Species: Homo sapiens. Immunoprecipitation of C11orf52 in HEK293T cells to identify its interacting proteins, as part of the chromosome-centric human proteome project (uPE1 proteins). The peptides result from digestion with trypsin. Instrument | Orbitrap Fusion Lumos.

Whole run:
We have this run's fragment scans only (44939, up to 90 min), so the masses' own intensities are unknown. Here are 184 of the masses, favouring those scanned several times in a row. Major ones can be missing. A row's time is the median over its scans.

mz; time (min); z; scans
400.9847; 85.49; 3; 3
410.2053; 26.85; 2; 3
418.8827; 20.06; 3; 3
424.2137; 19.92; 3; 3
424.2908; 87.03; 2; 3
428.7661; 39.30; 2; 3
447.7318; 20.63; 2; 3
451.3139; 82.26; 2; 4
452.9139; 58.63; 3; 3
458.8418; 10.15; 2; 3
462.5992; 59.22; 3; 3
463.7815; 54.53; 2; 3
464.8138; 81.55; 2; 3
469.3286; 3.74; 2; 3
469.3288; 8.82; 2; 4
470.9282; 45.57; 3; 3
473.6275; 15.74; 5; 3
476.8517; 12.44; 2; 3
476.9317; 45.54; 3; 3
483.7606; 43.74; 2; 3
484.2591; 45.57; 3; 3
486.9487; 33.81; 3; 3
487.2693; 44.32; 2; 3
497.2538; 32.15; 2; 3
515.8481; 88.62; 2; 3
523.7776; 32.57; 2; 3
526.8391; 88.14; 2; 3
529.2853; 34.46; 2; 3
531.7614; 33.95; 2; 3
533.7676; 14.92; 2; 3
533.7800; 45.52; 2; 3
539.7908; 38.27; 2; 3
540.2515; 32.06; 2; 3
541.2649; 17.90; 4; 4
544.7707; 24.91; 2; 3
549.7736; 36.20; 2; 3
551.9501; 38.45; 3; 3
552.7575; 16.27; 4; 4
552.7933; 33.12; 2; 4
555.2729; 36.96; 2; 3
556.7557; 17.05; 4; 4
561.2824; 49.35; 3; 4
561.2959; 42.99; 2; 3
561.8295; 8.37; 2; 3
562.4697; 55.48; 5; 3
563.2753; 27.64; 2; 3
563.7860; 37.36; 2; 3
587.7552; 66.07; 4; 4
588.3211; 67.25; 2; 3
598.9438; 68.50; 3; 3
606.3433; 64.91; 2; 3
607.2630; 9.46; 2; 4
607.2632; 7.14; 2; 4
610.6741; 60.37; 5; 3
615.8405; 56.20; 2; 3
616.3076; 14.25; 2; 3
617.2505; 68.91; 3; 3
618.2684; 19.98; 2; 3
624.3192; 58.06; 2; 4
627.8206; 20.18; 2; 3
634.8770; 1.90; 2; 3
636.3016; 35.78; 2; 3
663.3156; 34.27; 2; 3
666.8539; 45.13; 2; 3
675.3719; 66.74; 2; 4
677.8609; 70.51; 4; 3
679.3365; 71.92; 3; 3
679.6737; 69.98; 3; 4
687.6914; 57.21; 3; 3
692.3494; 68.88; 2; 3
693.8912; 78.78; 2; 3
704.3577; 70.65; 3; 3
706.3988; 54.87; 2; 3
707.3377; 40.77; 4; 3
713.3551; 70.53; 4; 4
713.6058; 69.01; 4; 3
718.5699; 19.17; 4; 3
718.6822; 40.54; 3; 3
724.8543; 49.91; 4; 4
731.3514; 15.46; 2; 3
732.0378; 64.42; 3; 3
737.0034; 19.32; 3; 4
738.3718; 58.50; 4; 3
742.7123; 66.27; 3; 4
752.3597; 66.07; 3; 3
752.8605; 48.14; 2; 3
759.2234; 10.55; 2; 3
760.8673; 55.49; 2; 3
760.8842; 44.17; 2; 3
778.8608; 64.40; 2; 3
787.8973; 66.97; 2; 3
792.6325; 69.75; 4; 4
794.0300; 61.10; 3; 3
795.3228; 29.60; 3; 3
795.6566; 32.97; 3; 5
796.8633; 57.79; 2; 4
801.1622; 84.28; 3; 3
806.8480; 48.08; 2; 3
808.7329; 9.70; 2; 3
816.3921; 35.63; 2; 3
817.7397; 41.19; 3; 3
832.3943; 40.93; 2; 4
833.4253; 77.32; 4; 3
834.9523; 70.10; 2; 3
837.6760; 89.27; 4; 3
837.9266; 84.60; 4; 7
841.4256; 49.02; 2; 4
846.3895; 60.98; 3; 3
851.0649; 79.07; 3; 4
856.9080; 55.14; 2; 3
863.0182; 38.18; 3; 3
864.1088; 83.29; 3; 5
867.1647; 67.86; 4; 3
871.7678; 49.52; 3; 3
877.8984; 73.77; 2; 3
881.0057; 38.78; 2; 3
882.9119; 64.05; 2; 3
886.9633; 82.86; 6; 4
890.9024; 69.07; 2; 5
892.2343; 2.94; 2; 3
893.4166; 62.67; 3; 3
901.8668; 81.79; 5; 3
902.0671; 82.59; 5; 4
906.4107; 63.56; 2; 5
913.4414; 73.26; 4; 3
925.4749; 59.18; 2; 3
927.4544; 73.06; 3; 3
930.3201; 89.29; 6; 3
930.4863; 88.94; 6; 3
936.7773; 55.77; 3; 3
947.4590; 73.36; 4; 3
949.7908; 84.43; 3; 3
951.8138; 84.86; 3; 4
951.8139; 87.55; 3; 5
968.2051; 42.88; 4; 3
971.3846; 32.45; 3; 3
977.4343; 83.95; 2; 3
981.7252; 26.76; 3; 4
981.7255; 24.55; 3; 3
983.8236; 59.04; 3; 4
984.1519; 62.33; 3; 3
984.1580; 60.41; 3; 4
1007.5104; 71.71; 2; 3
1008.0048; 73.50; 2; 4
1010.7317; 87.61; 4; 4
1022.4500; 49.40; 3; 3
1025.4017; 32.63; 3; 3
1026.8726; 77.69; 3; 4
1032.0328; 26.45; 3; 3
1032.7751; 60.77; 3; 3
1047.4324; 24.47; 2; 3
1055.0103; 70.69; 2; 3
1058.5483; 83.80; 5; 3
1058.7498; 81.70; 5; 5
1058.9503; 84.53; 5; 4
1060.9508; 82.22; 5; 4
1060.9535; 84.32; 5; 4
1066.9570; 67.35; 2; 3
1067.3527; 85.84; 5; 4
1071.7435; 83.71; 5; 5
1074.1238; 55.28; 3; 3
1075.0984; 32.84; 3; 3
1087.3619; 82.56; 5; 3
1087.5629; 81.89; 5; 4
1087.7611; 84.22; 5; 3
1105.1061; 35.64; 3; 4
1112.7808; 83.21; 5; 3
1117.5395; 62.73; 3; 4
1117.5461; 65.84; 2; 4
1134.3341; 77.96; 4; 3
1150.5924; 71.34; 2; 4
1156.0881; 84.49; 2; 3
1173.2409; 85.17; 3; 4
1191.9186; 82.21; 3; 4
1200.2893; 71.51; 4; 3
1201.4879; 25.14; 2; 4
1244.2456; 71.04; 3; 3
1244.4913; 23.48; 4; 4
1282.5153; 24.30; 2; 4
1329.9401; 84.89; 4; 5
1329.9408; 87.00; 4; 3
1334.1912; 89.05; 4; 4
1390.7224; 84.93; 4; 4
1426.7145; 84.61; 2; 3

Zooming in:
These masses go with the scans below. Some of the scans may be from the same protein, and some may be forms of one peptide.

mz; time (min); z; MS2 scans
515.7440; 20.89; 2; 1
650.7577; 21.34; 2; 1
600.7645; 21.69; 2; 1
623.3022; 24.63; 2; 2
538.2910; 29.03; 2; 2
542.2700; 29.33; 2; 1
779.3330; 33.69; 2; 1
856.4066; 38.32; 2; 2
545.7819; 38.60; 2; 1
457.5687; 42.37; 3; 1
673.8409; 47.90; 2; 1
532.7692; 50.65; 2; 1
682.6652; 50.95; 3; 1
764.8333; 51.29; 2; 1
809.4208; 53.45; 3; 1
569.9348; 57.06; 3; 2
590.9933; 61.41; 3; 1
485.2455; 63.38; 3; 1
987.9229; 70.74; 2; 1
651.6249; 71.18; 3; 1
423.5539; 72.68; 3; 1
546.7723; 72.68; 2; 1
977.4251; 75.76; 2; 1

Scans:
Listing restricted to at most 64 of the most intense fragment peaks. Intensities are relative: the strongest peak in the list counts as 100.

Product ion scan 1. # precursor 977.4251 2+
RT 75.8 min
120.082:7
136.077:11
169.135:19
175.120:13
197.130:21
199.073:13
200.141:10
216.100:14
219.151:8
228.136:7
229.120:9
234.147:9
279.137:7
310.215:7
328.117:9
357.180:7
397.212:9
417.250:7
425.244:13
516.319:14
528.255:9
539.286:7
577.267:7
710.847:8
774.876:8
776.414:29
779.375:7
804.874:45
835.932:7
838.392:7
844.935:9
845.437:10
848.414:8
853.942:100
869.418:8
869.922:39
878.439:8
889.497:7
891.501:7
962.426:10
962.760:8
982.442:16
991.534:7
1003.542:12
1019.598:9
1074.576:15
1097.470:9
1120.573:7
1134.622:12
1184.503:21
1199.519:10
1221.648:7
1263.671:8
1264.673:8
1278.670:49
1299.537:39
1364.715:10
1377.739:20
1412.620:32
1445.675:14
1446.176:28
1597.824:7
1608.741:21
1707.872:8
Ranking:
1) N(deam)TEPVLDSDGSYFMYSK [90%]
Labelled peaks: immonium F = 120.082; immonium Y = 136.077; b(2)-H2O = 199.073; y(2) = 234.147; PVL internal = 310.215; b(3)-H2O = 328.117; y(3) = 397.212; PVLD internal = 425.244; y(4) = 528.255; y(14)++ = 804.874; y(6) = 838.392; y(8) = 982.442; y(9) = 1097.470; y(10) = 1184.503; y(11) = 1299.537; y(12) = 1412.620; y(14) = 1608.741

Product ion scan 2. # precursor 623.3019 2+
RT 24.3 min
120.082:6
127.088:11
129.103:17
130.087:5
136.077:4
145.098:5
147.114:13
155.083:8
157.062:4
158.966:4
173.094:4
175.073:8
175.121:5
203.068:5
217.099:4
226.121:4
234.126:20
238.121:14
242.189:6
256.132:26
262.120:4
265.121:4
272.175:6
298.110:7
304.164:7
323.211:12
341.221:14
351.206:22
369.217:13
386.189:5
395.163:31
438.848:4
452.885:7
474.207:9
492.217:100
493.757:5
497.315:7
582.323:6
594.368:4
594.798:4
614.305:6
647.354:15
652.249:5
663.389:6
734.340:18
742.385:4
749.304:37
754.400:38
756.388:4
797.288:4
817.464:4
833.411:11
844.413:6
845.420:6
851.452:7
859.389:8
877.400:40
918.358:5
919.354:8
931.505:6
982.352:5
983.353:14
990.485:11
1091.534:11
Ranking:
1) GPTIKPC(cam)PPC(triox)K [90%]
Labelled peaks: a(2) = 127.088; y(1)-H2O = 129.103; y(1)-NH3 = 130.087; y(1) = 147.114; b(2) = 155.083; b(3)-H2O = 238.121; IK internal = 242.189; b(3) = 256.132; y(2) = 298.110; a(4) = 341.221; b(4)-H2O = 351.206; b(4) = 369.217; KPC(cam) internal = 386.189; y(3) = 395.163; y(4)-H2O = 474.207; y(4) = 492.217; b(5) = 497.315; b(6) = 594.368; y(10)++ = 594.798; p-H2O++ = 614.305; y(5) = 652.249; y(6) = 749.304; b(7) = 754.400; b(8) = 851.452; y(7) = 877.400; y(8) = 990.485; y(9) = 1091.534

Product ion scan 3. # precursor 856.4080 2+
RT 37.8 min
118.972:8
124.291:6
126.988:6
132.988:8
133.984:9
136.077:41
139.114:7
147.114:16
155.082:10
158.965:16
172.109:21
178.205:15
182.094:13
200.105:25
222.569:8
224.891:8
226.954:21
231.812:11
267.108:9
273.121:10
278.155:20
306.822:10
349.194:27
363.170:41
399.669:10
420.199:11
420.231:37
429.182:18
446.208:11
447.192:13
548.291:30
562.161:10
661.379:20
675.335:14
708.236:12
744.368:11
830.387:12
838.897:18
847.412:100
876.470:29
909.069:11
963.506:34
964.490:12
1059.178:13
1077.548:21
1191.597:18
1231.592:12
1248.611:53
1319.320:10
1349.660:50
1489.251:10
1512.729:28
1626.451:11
Ranking:
1) QAYTGNNSSQIQAAMK [99%]
From: Mitochondrial import receptor subunit TOM70 (TOMM70, O94826)
Labelled peaks: immonium Y = 136.077; y(1) = 147.114; a(2) = 172.109; b(2)-H2O = 182.094; b(2) = 200.105; TGN internal = 273.121; y(2) = 278.155; y(3) = 349.194; b(3) = 363.170; y(4) = 420.231; b(4)-H2O = 446.208; b(4)-NH3 = 447.192; y(5) = 548.291; y(6) = 661.379; y(13)++ = 675.335; p-H2O++ = 847.412; y(8) = 876.470; y(9) = 963.506; y(10) = 1077.548; y(11) = 1191.597; y(12)-NH3 = 1231.592; y(12) = 1248.611; y(13) = 1349.660; y(14) = 1512.729

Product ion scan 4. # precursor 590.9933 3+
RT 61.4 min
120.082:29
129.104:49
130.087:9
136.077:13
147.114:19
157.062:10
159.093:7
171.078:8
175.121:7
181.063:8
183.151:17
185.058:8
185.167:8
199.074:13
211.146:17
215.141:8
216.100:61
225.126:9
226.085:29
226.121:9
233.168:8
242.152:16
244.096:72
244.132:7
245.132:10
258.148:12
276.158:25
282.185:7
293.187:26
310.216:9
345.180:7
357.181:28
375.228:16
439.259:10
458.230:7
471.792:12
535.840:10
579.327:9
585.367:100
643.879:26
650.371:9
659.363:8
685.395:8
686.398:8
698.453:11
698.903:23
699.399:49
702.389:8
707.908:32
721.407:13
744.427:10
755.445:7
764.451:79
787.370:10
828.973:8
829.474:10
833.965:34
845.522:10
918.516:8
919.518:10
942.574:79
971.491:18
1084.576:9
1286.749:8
Ranking:
1) NELQTDKPFIPLVEK [99%]
From: Damage-control phosphatase ARMT1 (ARMT1, Q9H993)
Labelled peaks: immonium F = 120.082; y(1)-H2O = 129.104; y(1)-NH3 = 130.087; y(1) = 147.114; IP-CO internal = 183.151; IP internal = 211.146; a(2) = 216.100; b(2)-H2O = 226.085; LQ internal = 242.152; b(2) = 244.096; DK internal = 244.132; PF internal = 245.132; y(2)-H2O = 258.148; y(2) = 276.158; y(5)++ = 293.187; PLV internal = 310.216; TDK internal = 345.180; b(3) = 357.181; y(3) = 375.228; PLVE internal = 439.259; LQTD internal = 458.230; y(8)++ = 471.792; y(9)++ = 535.840; y(5) = 585.367; y(11)++ = 643.879; y(6) = 698.453; y(12)-H2O++ = 698.903; y(12)-NH3++ = 699.399; y(12)++ = 707.908; y(13)-H2O++ = 755.445; y(13)++ = 764.451; y(14)++ = 828.973; y(14)++ isotope = 829.474; y(7) = 845.522; y(8) = 942.574; y(11) = 1286.749

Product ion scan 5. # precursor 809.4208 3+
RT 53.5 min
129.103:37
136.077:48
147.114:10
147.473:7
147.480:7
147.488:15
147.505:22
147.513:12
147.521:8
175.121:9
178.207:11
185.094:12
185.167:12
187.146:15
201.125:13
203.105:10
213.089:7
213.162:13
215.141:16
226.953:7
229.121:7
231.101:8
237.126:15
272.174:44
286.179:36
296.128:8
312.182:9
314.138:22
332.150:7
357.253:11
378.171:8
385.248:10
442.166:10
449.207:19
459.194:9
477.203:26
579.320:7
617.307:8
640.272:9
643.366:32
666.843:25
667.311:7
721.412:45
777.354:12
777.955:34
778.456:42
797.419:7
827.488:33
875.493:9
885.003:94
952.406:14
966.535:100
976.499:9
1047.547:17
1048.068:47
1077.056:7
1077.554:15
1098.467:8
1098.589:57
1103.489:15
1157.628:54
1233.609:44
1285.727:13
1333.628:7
Ranking:
1) ETTYYDVLGVKPNATQEELKK [99%]
From: DnaJ homolog subfamily A member 1 (DNAJA1, P31689)
Labelled peaks: y(1)-H2O = 129.103; immonium Y = 136.077; y(1) = 147.114; VL-CO internal = 185.167; a(2) = 203.105; b(2)-H2O = 213.089; VL internal = 213.162; b(2) = 231.101; b(3)-H2O = 314.138; b(3) = 332.150; YDV internal = 378.171; YYD internal = 442.166; b(4)-H2O = 477.203; y(10)++ = 579.320; b(5)-H2O = 640.272; y(11)++ = 643.366; y(13)++ = 721.412; y(14)++ = 777.955; y(14)++ isotope = 778.456; y(15)++ = 827.488; y(7) = 875.493; y(16)++ = 885.003; y(17)++ = 966.535; y(18)++ = 1048.068; y(19)++ = 1098.589; y(10) = 1157.628; y(11) = 1285.727

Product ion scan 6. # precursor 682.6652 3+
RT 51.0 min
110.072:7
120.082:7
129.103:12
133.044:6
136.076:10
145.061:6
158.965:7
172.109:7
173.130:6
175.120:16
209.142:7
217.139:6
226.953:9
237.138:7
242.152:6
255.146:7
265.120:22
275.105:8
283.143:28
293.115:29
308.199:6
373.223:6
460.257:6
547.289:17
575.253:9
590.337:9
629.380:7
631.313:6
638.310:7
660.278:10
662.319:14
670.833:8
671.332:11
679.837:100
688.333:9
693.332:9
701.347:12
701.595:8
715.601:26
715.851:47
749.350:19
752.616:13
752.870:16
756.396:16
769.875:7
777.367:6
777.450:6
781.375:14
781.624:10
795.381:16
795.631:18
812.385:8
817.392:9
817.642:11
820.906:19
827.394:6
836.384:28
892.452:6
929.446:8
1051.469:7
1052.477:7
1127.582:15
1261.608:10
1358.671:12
Ranking:
1) EYIPGQPPLSQSSDSSPTR [99%]
From: Bifunctional glutamate/proline--tRNA ligase (EPRS1, P07814)
Labelled peaks: immonium Y = 136.076; y(1) = 175.120; a(2) = 265.120; b(2)-H2O = 275.105; PGQ internal = 283.143; b(2) = 293.115; PPL internal = 308.199; y(3) = 373.223; y(4) = 460.257; y(5) = 547.289; PGQPPL internal = 590.337; y(12)++ = 631.313; y(6) = 662.319; y(13)-H2O++ = 670.833; y(13)-NH3++ = 671.332; y(13)++ = 679.837; b(6) = 688.333; y(7) = 749.350; y(16)-NH3++ = 812.385; y(16)++ = 820.906; y(8) = 836.384; y(10) = 1051.469; y(10) isotope = 1052.477; y(12) = 1261.608; y(13) = 1358.671

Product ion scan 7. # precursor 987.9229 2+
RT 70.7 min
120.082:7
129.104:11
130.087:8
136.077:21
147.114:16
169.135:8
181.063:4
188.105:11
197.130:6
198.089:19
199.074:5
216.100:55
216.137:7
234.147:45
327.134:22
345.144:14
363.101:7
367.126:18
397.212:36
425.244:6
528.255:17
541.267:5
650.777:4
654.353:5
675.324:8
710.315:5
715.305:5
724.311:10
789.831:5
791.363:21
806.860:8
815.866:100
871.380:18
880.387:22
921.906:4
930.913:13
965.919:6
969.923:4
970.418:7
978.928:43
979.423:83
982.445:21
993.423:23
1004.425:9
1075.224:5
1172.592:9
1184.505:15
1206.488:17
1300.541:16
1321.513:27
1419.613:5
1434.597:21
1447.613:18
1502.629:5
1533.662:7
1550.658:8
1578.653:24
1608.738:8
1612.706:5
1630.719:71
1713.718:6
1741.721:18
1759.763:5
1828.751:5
Against scan 1, the neutral mass is about 21.00 Da heavier. Shared peaks include scan 1's y(2), y(3), y(4), y(8) and y(10).
Ranking:
1) NTEPVLDSDGSYFMYSK and a sodium ion in place of a proton (+21.982 Da), position not fixed by the fragments [90%]
Labelled peaks: immonium F = 120.082; y(1)-H2O = 129.104; y(1)-NH3 = 130.087; immonium Y = 136.077; y(1) = 147.114; PV-CO internal = 169.135; a(2) = 188.105; PV internal = 197.130; b(2)-H2O = 198.089; b(2)-NH3 = 199.074; b(2) = 216.100; y(2)-H2O = 216.137; y(2) = 234.147; b(3)-H2O = 327.134; b(3) = 345.144; y(3) = 397.212; y(4) = 528.255; b(5) = 541.267; b(6) = 654.353; y(5) = 675.324; b(7) = 791.363; y(14)-H2O++ = 806.860; y(14)++ = 815.866; y(15)-H2O++ = 871.380; y(15)++ = 880.387; y(16)-H2O++ = 921.906; y(16)++ = 930.913; p-H2O++ = 978.928; p-NH3++ = 979.423; y(8) = 982.445; b(9) = 993.423; y(10) = 1184.505; b(12) = 1300.541; y(11) = 1321.513; a(13) = 1419.613; y(12) = 1434.597; b(13) = 1447.613; y(13) = 1533.662; a(14) = 1550.658; b(14) = 1578.653; y(14)-H2O = 1612.706; y(14) = 1630.719; a(15) = 1713.718; b(15) = 1741.721; y(15) = 1759.763; b(16) = 1828.751

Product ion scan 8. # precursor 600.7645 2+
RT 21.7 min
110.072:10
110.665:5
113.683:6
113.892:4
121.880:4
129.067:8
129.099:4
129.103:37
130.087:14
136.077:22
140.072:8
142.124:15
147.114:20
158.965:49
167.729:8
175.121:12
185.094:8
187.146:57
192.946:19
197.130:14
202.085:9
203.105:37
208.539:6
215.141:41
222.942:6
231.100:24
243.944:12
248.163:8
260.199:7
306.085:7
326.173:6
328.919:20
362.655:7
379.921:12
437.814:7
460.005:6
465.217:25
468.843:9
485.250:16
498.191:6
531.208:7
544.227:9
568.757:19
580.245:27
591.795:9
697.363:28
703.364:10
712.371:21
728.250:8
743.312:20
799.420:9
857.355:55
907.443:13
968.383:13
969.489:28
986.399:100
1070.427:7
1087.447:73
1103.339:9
Ranking:
1) ITENYDC(cam)GTK [99%]
From: ATP-binding cassette sub-family F member 3 (ABCF3, Q9NUQ8)
Labelled peaks: y(1)-H2O = 129.103; y(1)-NH3 = 130.087; immonium Y = 136.077; y(1) = 147.114; a(2) = 187.146; b(2)-H2O = 197.130; TE-CO internal = 203.105; b(2) = 215.141; TE internal = 231.100; y(2) = 248.163; b(3)-H2O = 326.173; y(4) = 465.217; y(9)++ = 544.227; y(5) = 580.245; y(6) = 743.312; y(7) = 857.355; y(8)-H2O = 968.383; y(8) = 986.399; y(9)-NH3 = 1070.427; y(9) = 1087.447

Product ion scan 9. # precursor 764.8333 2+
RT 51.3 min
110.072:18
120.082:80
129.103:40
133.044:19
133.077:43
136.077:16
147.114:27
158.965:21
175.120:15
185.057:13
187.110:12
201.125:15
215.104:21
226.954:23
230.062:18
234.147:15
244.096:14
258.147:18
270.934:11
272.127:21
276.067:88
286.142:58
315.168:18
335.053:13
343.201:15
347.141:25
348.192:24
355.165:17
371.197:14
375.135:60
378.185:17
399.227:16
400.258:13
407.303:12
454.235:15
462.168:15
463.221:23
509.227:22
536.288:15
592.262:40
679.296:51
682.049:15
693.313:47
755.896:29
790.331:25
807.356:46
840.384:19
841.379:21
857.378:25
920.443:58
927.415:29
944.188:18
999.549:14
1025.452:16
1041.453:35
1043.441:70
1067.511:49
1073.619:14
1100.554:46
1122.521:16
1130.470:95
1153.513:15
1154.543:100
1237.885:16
Ranking:
1) C(cam)DVSFLQSEDGSGK [99%]
From: Hexokinase-2 (HK2, P52789)
Labelled peaks: immonium F = 120.082; y(1)-H2O = 129.103; a(1) = 133.044; y(1) = 147.114; y(2)-NH3 = 187.110; DV internal = 215.104; b(2) = 276.067; a(3) = 347.141; y(4) = 348.192; b(3) = 375.135; b(4) = 462.168; y(5) = 463.221; y(6) = 592.262; y(7) = 679.296; y(8)-NH3 = 790.331; y(8) = 807.356; y(9) = 920.443; y(10) = 1067.511; y(11) = 1154.543

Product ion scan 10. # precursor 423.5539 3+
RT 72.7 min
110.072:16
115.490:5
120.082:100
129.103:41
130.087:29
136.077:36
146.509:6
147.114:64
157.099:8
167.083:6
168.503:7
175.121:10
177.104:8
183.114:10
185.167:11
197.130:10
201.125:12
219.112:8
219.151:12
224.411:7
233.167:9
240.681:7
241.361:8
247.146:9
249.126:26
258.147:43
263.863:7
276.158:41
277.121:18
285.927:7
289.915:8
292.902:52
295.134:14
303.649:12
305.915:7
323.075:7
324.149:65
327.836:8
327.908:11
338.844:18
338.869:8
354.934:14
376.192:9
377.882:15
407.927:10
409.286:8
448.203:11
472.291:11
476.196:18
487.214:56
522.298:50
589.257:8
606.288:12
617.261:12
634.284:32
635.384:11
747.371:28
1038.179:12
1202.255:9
Ranking:
1) WHYFLVFEK [99%]
From: Histone acetyltransferase type B catalytic subunit (HAT1, O14929)
Labelled peaks: immonium H = 110.072; immonium F = 120.082; y(1)-H2O = 129.103; y(1)-NH3 = 130.087; immonium Y = 136.077; y(1) = 147.114; VF-CO internal = 219.151; VF internal = 247.146; FE-CO internal = 249.126; y(2)-H2O = 258.147; y(2) = 276.158; FE internal = 277.121; b(2) = 324.149; VFE internal = 376.192; HYF internal = 448.203; b(3) = 487.214; y(4) = 522.298; a(4) = 606.288; b(4) = 634.284; y(5) = 635.384; b(5) = 747.371

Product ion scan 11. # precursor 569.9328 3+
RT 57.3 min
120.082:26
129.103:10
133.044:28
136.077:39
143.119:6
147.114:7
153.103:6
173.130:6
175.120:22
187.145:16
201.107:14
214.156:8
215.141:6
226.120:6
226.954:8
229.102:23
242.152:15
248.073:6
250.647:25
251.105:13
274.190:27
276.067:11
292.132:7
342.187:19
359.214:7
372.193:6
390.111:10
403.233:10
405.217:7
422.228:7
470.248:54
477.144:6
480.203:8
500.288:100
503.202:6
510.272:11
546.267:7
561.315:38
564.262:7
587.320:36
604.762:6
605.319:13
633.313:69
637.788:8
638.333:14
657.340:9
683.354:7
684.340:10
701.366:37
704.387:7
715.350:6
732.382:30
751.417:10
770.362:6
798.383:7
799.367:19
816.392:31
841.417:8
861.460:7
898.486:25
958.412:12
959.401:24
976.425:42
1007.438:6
Ranking: no confident match

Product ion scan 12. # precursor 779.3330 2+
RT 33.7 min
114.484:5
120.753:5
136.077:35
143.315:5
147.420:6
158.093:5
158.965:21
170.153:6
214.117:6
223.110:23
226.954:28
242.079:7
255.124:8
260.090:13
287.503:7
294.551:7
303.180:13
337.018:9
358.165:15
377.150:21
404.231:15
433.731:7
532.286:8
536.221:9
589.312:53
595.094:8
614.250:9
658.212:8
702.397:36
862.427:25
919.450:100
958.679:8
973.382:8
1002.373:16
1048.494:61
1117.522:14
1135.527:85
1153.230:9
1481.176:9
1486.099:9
Ranking:
1) GDSYSEGC(cam)LGQTGAR [99%]
From: Transmembrane protein 50A (TMEM50A, O95807)
Labelled peaks: immonium Y = 136.077; y(1)-NH3 = 158.093; b(3)-H2O = 242.079; b(3) = 260.090; y(3) = 303.180; y(4) = 404.231; y(5) = 532.286; y(6) = 589.312; y(7) = 702.397; y(8) = 862.427; y(9) = 919.450; y(10) = 1048.494; y(11)-H2O = 1117.522; y(11) = 1135.527

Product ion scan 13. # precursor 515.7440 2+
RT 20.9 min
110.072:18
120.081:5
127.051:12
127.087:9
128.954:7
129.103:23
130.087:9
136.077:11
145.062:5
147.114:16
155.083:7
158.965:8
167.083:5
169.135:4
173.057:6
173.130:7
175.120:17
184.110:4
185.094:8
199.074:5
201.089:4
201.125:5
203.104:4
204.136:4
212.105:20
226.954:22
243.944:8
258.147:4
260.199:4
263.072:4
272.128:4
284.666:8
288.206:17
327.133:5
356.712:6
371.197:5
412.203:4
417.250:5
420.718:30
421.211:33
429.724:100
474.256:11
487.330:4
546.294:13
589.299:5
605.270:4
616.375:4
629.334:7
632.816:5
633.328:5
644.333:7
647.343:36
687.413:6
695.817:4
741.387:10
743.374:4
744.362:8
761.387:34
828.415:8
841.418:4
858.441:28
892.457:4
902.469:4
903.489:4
Ranking:
1) GDPNTEEIR [99%]
From: Alpha-taxilin (TXLNA, P40222)
Labelled peaks: a(2) = 145.062; b(2) = 173.057; y(1) = 175.120; PN-CO internal = 184.110; PN internal = 212.105; y(2) = 288.206; DPN internal = 327.133; y(3) = 417.250; y(7)-H2O++ = 420.718; y(7)-NH3++ = 421.211; y(7)++ = 429.724; y(4) = 546.294; y(5)-H2O = 629.334; y(5) = 647.343; y(6)-H2O = 743.374; y(6)-NH3 = 744.362; y(6) = 761.387; y(7)-NH3 = 841.418; y(7) = 858.441

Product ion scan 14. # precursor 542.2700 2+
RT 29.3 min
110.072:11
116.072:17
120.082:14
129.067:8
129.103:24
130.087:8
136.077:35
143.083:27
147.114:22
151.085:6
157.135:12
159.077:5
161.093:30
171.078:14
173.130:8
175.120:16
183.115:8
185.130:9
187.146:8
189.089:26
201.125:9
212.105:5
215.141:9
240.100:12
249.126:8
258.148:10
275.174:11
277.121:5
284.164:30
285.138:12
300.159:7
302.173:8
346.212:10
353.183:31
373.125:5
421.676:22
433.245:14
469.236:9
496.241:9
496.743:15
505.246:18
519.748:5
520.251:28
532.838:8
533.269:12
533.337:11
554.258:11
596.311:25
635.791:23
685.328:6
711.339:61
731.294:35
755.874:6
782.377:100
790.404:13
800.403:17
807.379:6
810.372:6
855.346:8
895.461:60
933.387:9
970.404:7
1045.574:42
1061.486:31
Ranking:
1) STLADYSAQK [99%]
From: Apoptotic chromatin condensation inducer in the nucleus (ACIN1, Q9UKV3)
Labelled peaks: y(1)-H2O = 129.103; y(1)-NH3 = 130.087; immonium Y = 136.077; y(1) = 147.114; LA-CO internal = 157.135; SA internal = 159.077; a(2) = 161.093; b(2)-H2O = 171.078; LA internal = 185.130; TL-CO internal = 187.146; b(2) = 189.089; TL internal = 215.141; y(2)-NH3 = 258.148; y(2) = 275.174; b(3)-H2O = 284.164; LAD internal = 300.159; b(3) = 302.173; y(3) = 346.212; y(4) = 433.245; p-H2O++ = 533.269; y(5) = 596.311; y(6) = 711.339; y(7) = 782.377; y(8) = 895.461

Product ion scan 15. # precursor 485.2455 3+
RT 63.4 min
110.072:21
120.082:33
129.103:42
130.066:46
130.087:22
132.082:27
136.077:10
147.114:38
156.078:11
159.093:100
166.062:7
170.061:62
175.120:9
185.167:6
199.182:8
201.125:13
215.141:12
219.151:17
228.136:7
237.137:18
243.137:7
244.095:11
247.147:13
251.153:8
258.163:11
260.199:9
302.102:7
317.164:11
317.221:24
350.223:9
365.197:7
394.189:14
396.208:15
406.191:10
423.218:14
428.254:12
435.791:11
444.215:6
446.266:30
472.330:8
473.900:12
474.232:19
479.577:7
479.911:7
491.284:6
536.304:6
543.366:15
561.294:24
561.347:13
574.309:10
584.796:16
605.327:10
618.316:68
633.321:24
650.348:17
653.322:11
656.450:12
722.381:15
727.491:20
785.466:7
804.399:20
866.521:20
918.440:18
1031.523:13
Ranking:
1) WVHLNWGDEGLK [99%]
From: 7SK snRNA methylphosphate capping enzyme (MEPCE, Q7L2J0)
Labelled peaks: immonium H = 110.072; y(1)-H2O = 129.103; y(1)-NH3 = 130.087; y(1) = 147.114; immonium W = 159.093; LN internal = 228.136; VH internal = 237.137; HL internal = 251.153; a(2) = 258.163; y(2) = 260.199; GDE internal = 302.102; b(5)-NH3++ = 317.164; y(3) = 317.221; VHL internal = 350.223; HLN internal = 365.197; y(7)-NH3++ = 394.189; b(3) = 423.218; y(4)-H2O = 428.254; y(4) = 446.266; p-NH3+++ = 479.577; p-NH3+++ isotope = 479.911; b(4) = 536.304; y(5) = 561.294; y(10)++ = 584.796; y(6) = 618.316; b(5)-NH3 = 633.321; b(5) = 650.348; y(7) = 804.399; y(8) = 918.440; y(9) = 1031.523
Likely interfering peptide: NEALAALLR (2+, m/z 485.79): y(1) = 175.120; b(2) = 244.095; y(4) = 472.330; y(5) = 543.366; y(6) = 656.450; y(7) = 727.491

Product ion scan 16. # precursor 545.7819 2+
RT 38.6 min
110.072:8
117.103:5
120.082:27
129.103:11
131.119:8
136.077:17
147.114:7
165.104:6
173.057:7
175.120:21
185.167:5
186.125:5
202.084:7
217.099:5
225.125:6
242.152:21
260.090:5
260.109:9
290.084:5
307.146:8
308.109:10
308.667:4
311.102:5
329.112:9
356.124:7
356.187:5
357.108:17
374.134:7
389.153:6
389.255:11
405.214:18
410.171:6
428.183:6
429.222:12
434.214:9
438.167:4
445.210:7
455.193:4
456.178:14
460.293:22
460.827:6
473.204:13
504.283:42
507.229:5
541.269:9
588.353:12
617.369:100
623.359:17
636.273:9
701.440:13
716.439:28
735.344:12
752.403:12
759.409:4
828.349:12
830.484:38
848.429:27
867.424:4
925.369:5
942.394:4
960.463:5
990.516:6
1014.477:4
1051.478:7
Ranking: unidentified

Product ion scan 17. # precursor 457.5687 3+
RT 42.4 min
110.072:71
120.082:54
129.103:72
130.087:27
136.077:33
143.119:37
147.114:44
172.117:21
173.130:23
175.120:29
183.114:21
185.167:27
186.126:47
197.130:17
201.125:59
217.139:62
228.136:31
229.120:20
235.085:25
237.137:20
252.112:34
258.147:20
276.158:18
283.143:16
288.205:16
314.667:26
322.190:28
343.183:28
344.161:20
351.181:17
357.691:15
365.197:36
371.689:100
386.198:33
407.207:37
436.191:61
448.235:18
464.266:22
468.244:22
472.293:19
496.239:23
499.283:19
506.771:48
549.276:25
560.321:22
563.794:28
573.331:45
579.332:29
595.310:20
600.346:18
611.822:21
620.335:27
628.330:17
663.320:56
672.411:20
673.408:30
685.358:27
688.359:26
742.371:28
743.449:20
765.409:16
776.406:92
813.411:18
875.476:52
Ranking:
1) MLNHVLNIC(cam)EK [99%]
From: N-alpha-acetyltransferase 50 (NAA50, Q9GZZ1)
Labelled peaks: immonium H = 110.072; y(1)-H2O = 129.103; y(1)-NH3 = 130.087; y(1) = 147.114; a(2) = 217.139; y(2)-H2O = 258.147; y(2) = 276.158; NHV internal = 351.181; LNH internal = 365.197; y(3) = 436.191; LNHV internal = 464.266; a(4) = 468.244; b(4) = 496.239; y(8)++ = 506.771; y(4) = 549.276; y(9)++ = 563.794; b(5) = 595.310; y(10)-NH3++ = 611.822; y(10)++ = 620.335; y(5) = 663.320; y(6) = 776.406; y(7) = 875.476

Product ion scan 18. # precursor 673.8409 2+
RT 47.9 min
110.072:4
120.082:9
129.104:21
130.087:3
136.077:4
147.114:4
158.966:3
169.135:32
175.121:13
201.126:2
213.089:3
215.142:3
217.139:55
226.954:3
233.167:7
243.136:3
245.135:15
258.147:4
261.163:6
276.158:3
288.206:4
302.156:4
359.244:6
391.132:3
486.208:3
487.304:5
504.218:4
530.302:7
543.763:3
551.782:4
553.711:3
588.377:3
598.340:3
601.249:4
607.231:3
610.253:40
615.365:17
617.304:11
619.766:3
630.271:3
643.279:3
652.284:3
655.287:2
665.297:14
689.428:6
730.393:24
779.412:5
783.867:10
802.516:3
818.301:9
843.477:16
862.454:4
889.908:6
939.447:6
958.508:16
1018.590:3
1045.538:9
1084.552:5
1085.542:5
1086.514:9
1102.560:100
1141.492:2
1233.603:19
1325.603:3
Ranking: none found

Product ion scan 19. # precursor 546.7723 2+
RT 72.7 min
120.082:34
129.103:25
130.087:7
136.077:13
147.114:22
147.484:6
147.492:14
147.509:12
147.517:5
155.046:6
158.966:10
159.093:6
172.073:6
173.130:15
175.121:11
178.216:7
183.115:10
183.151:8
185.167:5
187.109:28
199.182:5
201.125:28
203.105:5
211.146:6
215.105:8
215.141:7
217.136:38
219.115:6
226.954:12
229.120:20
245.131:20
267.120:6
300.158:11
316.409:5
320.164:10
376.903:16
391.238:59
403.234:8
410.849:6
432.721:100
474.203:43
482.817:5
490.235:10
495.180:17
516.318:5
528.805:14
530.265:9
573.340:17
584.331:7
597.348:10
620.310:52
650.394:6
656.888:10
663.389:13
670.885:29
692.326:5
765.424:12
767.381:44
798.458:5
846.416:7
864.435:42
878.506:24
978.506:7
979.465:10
Ranking:
1) IDPFGGDPFK [99%]
From: Epidermal growth factor receptor substrate 15 (EPS15, P42566)
Labelled peaks: immonium F = 120.082; y(1)-H2O = 129.103; y(1)-NH3 = 130.087; y(1) = 147.114; a(2) = 201.125; PF-CO internal = 217.136; b(2) = 229.120; PF internal = 245.131; y(3) = 391.238; y(8)++ = 432.721; PFGGD internal = 474.203; y(9)++ = 490.235; b(5) = 530.265; y(6) = 620.310; y(7) = 767.381; y(8)-H2O = 846.416; y(8) = 864.435; y(9) = 979.465

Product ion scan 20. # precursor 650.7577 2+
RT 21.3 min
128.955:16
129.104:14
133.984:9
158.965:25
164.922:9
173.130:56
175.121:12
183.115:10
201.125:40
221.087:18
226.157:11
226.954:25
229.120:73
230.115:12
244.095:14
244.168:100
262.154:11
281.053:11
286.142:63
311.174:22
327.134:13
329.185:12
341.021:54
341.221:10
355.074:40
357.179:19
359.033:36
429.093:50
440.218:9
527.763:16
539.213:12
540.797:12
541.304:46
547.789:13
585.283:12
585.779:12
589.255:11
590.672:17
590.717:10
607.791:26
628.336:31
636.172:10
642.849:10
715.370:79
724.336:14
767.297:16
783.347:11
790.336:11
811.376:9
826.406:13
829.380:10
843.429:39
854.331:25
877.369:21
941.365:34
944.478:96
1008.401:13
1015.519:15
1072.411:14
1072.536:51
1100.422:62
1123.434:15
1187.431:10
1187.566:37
Ranking:
1) IDMSSNNGC(cam)M(ox)R [99%]
From: Bifunctional glutamate/proline--tRNA ligase (EPRS1, P07814)
Labelled peaks: y(1) = 175.121; a(2) = 201.125; b(2) = 229.120; y(5)++ = 327.134; y(4) = 539.213; y(5)-CH4SO = 589.255; y(6) = 767.297; y(7)-CH4SO = 790.336; y(7) = 854.331; y(8)-CH4SO = 877.369; y(8) = 941.365; y(9) = 1072.411; y(10)-CH4SO = 1123.434; y(10) = 1187.431
Likely interfering peptide: IDGATQSSPAEPK (2+, m/z 650.82): y(2) = 244.168; b(3) = 286.142; b(4) = 357.179; y(5) = 541.304; y(6) = 628.336; y(7) = 715.370; y(8) = 843.429; y(9) = 944.478; y(10) = 1015.519; y(11) = 1072.536; y(12) = 1187.566

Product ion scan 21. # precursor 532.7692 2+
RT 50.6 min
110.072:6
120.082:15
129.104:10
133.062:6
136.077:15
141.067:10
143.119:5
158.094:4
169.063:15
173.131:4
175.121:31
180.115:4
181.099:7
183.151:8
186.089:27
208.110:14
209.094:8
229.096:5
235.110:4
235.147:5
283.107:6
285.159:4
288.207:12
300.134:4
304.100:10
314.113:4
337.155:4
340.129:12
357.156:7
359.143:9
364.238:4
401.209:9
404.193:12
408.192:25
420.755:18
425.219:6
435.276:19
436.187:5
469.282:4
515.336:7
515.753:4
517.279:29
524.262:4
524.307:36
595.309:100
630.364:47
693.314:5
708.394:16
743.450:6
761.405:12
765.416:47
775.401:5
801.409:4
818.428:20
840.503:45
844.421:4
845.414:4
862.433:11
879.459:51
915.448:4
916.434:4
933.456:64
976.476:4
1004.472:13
Ranking:
1) ANNGIC(cam)FLR [99%]
From: Glutamine--tRNA ligase (QARS1, P47897)
Labelled peaks: immonium F = 120.082; a(2) = 158.094; b(2)-NH3 = 169.063; y(1) = 175.121; b(2) = 186.089; NN internal = 229.096; b(3)-NH3 = 283.107; NGI internal = 285.159; y(2) = 288.207; b(3) = 300.134; b(4)-NH3 = 340.129; b(4) = 357.156; y(3) = 435.276; p-NH3++ = 524.262; y(4) = 595.309; y(5) = 708.394; y(6) = 765.416; y(7)-NH3 = 862.433; y(7) = 879.459; y(8)-NH3 = 976.476

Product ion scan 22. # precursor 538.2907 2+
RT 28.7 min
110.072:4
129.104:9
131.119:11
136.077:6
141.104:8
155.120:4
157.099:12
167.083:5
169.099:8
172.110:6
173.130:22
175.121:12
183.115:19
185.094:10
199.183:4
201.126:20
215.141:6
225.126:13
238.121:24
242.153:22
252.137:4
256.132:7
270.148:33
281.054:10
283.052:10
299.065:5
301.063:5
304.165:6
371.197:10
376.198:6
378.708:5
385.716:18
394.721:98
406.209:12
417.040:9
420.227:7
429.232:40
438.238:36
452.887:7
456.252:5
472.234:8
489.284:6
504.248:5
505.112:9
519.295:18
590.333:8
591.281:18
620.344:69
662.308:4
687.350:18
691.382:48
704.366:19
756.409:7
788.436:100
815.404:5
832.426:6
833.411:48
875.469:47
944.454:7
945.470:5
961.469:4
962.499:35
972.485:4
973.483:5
Ranking:
1) TVSPAKETSR [60%]
2) TVPSAKETSR [10%]
3) something unlisted [30%]
Two adjacent residues could be the other way round.
Labelled peaks for the first candidate: PA-CO internal = 141.104; SP-CO internal = 157.099; SP-H2O internal = 167.083; PA internal = 169.099; a(2) = 173.130; y(1) = 175.121; b(2)-H2O = 183.115; SP internal = 185.094; b(2) = 201.126; SPA-H2O internal = 238.121; SPA internal = 256.132; b(3)-H2O = 270.148; y(7)-H2O++ = 385.716; y(7)++ = 394.721; y(8)-H2O++ = 429.232; y(8)++ = 438.238; b(5) = 456.252; y(5) = 620.344; y(6) = 691.382; y(7) = 788.436; y(8) = 875.469

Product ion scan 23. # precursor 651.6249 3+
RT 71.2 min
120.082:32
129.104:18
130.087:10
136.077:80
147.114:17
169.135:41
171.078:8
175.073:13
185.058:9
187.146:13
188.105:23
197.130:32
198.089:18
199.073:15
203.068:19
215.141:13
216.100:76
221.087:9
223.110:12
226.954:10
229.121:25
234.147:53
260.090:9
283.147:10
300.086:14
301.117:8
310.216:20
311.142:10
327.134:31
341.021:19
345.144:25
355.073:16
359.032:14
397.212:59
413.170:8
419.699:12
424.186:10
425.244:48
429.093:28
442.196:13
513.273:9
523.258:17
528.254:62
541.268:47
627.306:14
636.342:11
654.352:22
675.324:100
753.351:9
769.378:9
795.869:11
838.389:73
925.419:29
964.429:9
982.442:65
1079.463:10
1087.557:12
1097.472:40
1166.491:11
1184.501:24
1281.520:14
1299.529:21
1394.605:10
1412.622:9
Relative to scan 1, this peptide measures about 0.98 Da lighter. Recurring here: scan 1's y(3), y(4), y(6), y(8), y(9), y(10), y(11) and y(12).
Ranking:
1) NTEPVLDSDGSYFMYSK [99%]
Labelled peaks: immonium F = 120.082; y(1)-H2O = 129.104; y(1)-NH3 = 130.087; immonium Y = 136.077; y(1) = 147.114; PV-CO internal = 169.135; DS-CO internal = 175.073; DS-H2O internal = 185.058; a(2) = 188.105; PV internal = 197.130; b(2)-H2O = 198.089; b(2)-NH3 = 199.073; DS internal = 203.068; b(2) = 216.100; LD internal = 229.121; y(2) = 234.147; SDG internal = 260.090; YF-CO internal = 283.147; PVL internal = 310.216; YF internal = 311.142; b(3)-H2O = 327.134; b(3) = 345.144; y(3) = 397.212; y(6)++ = 419.699; b(4)-H2O = 424.186; PVLD internal = 425.244; b(4) = 442.196; a(5) = 513.273; b(5)-H2O = 523.258; y(4) = 528.254; b(5) = 541.268; PVLDSD internal = 627.306; b(6)-H2O = 636.342; b(6) = 654.352; y(5) = 675.324; b(7) = 769.378; y(14)-H2O++ = 795.869; y(6) = 838.389; y(7) = 925.419; y(8)-H2O = 964.429; y(8) = 982.442; y(9)-H2O = 1079.463; y(9) = 1097.472; y(10)-H2O = 1166.491; y(10) = 1184.501; y(11)-H2O = 1281.520; y(11) = 1299.529; y(12)-H2O = 1394.605; y(12) = 1412.622

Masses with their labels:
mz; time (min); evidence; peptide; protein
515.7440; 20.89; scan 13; GDPNTEEIR; TXLNA
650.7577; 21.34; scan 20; IDMSSNNGC(cam)M(ox)R; EPRS1
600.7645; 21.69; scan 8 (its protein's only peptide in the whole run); ITENYDC(cam)GTK; ABCF3 (rests on one peptide)
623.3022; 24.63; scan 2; GPTIKPC(cam)PPC(triox)K; -
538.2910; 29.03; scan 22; TVSPAKETSR (uncertain); -
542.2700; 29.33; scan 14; STLADYSAQK; ACIN1
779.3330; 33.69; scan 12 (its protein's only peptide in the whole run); GDSYSEGC(cam)LGQTGAR; TMEM50A (rests on one peptide)
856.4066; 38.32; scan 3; QAYTGNNSSQIQAAMK; TOMM70
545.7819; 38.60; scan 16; unassigned; -
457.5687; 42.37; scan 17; MLNHVLNIC(cam)EK; NAA50
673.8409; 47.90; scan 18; unassigned; -
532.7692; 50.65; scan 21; ANNGIC(cam)FLR; QARS1
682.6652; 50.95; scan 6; EYIPGQPPLSQSSDSSPTR; EPRS1
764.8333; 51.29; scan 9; C(cam)DVSFLQSEDGSGK; HK2
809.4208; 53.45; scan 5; ETTYYDVLGVKPNATQEELKK; DNAJA1
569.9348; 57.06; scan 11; unassigned; -
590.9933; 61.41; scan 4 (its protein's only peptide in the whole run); NELQTDKPFIPLVEK; ARMT1 (rests on one peptide)
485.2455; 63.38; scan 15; WVHLNWGDEGLK; MEPCE
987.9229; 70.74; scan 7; NTEPVLDSDGSYFMYSK and a sodium ion in place of a proton (+21.982 Da), position not fixed by the fragments; -
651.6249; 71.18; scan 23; NTEPVLDSDGSYFMYSK; -
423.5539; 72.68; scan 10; WHYFLVFEK; HAT1
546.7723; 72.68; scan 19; IDPFGGDPFK; EPS15
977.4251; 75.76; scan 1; N(deam)TEPVLDSDGSYFMYSK; -

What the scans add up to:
- Scans 6 and 20: 2 peptides of Bifunctional glutamate/proline--tRNA ligase (EPRS1, P07814). These scans cover residues 342-352 and 871-889 of its 1512 residues.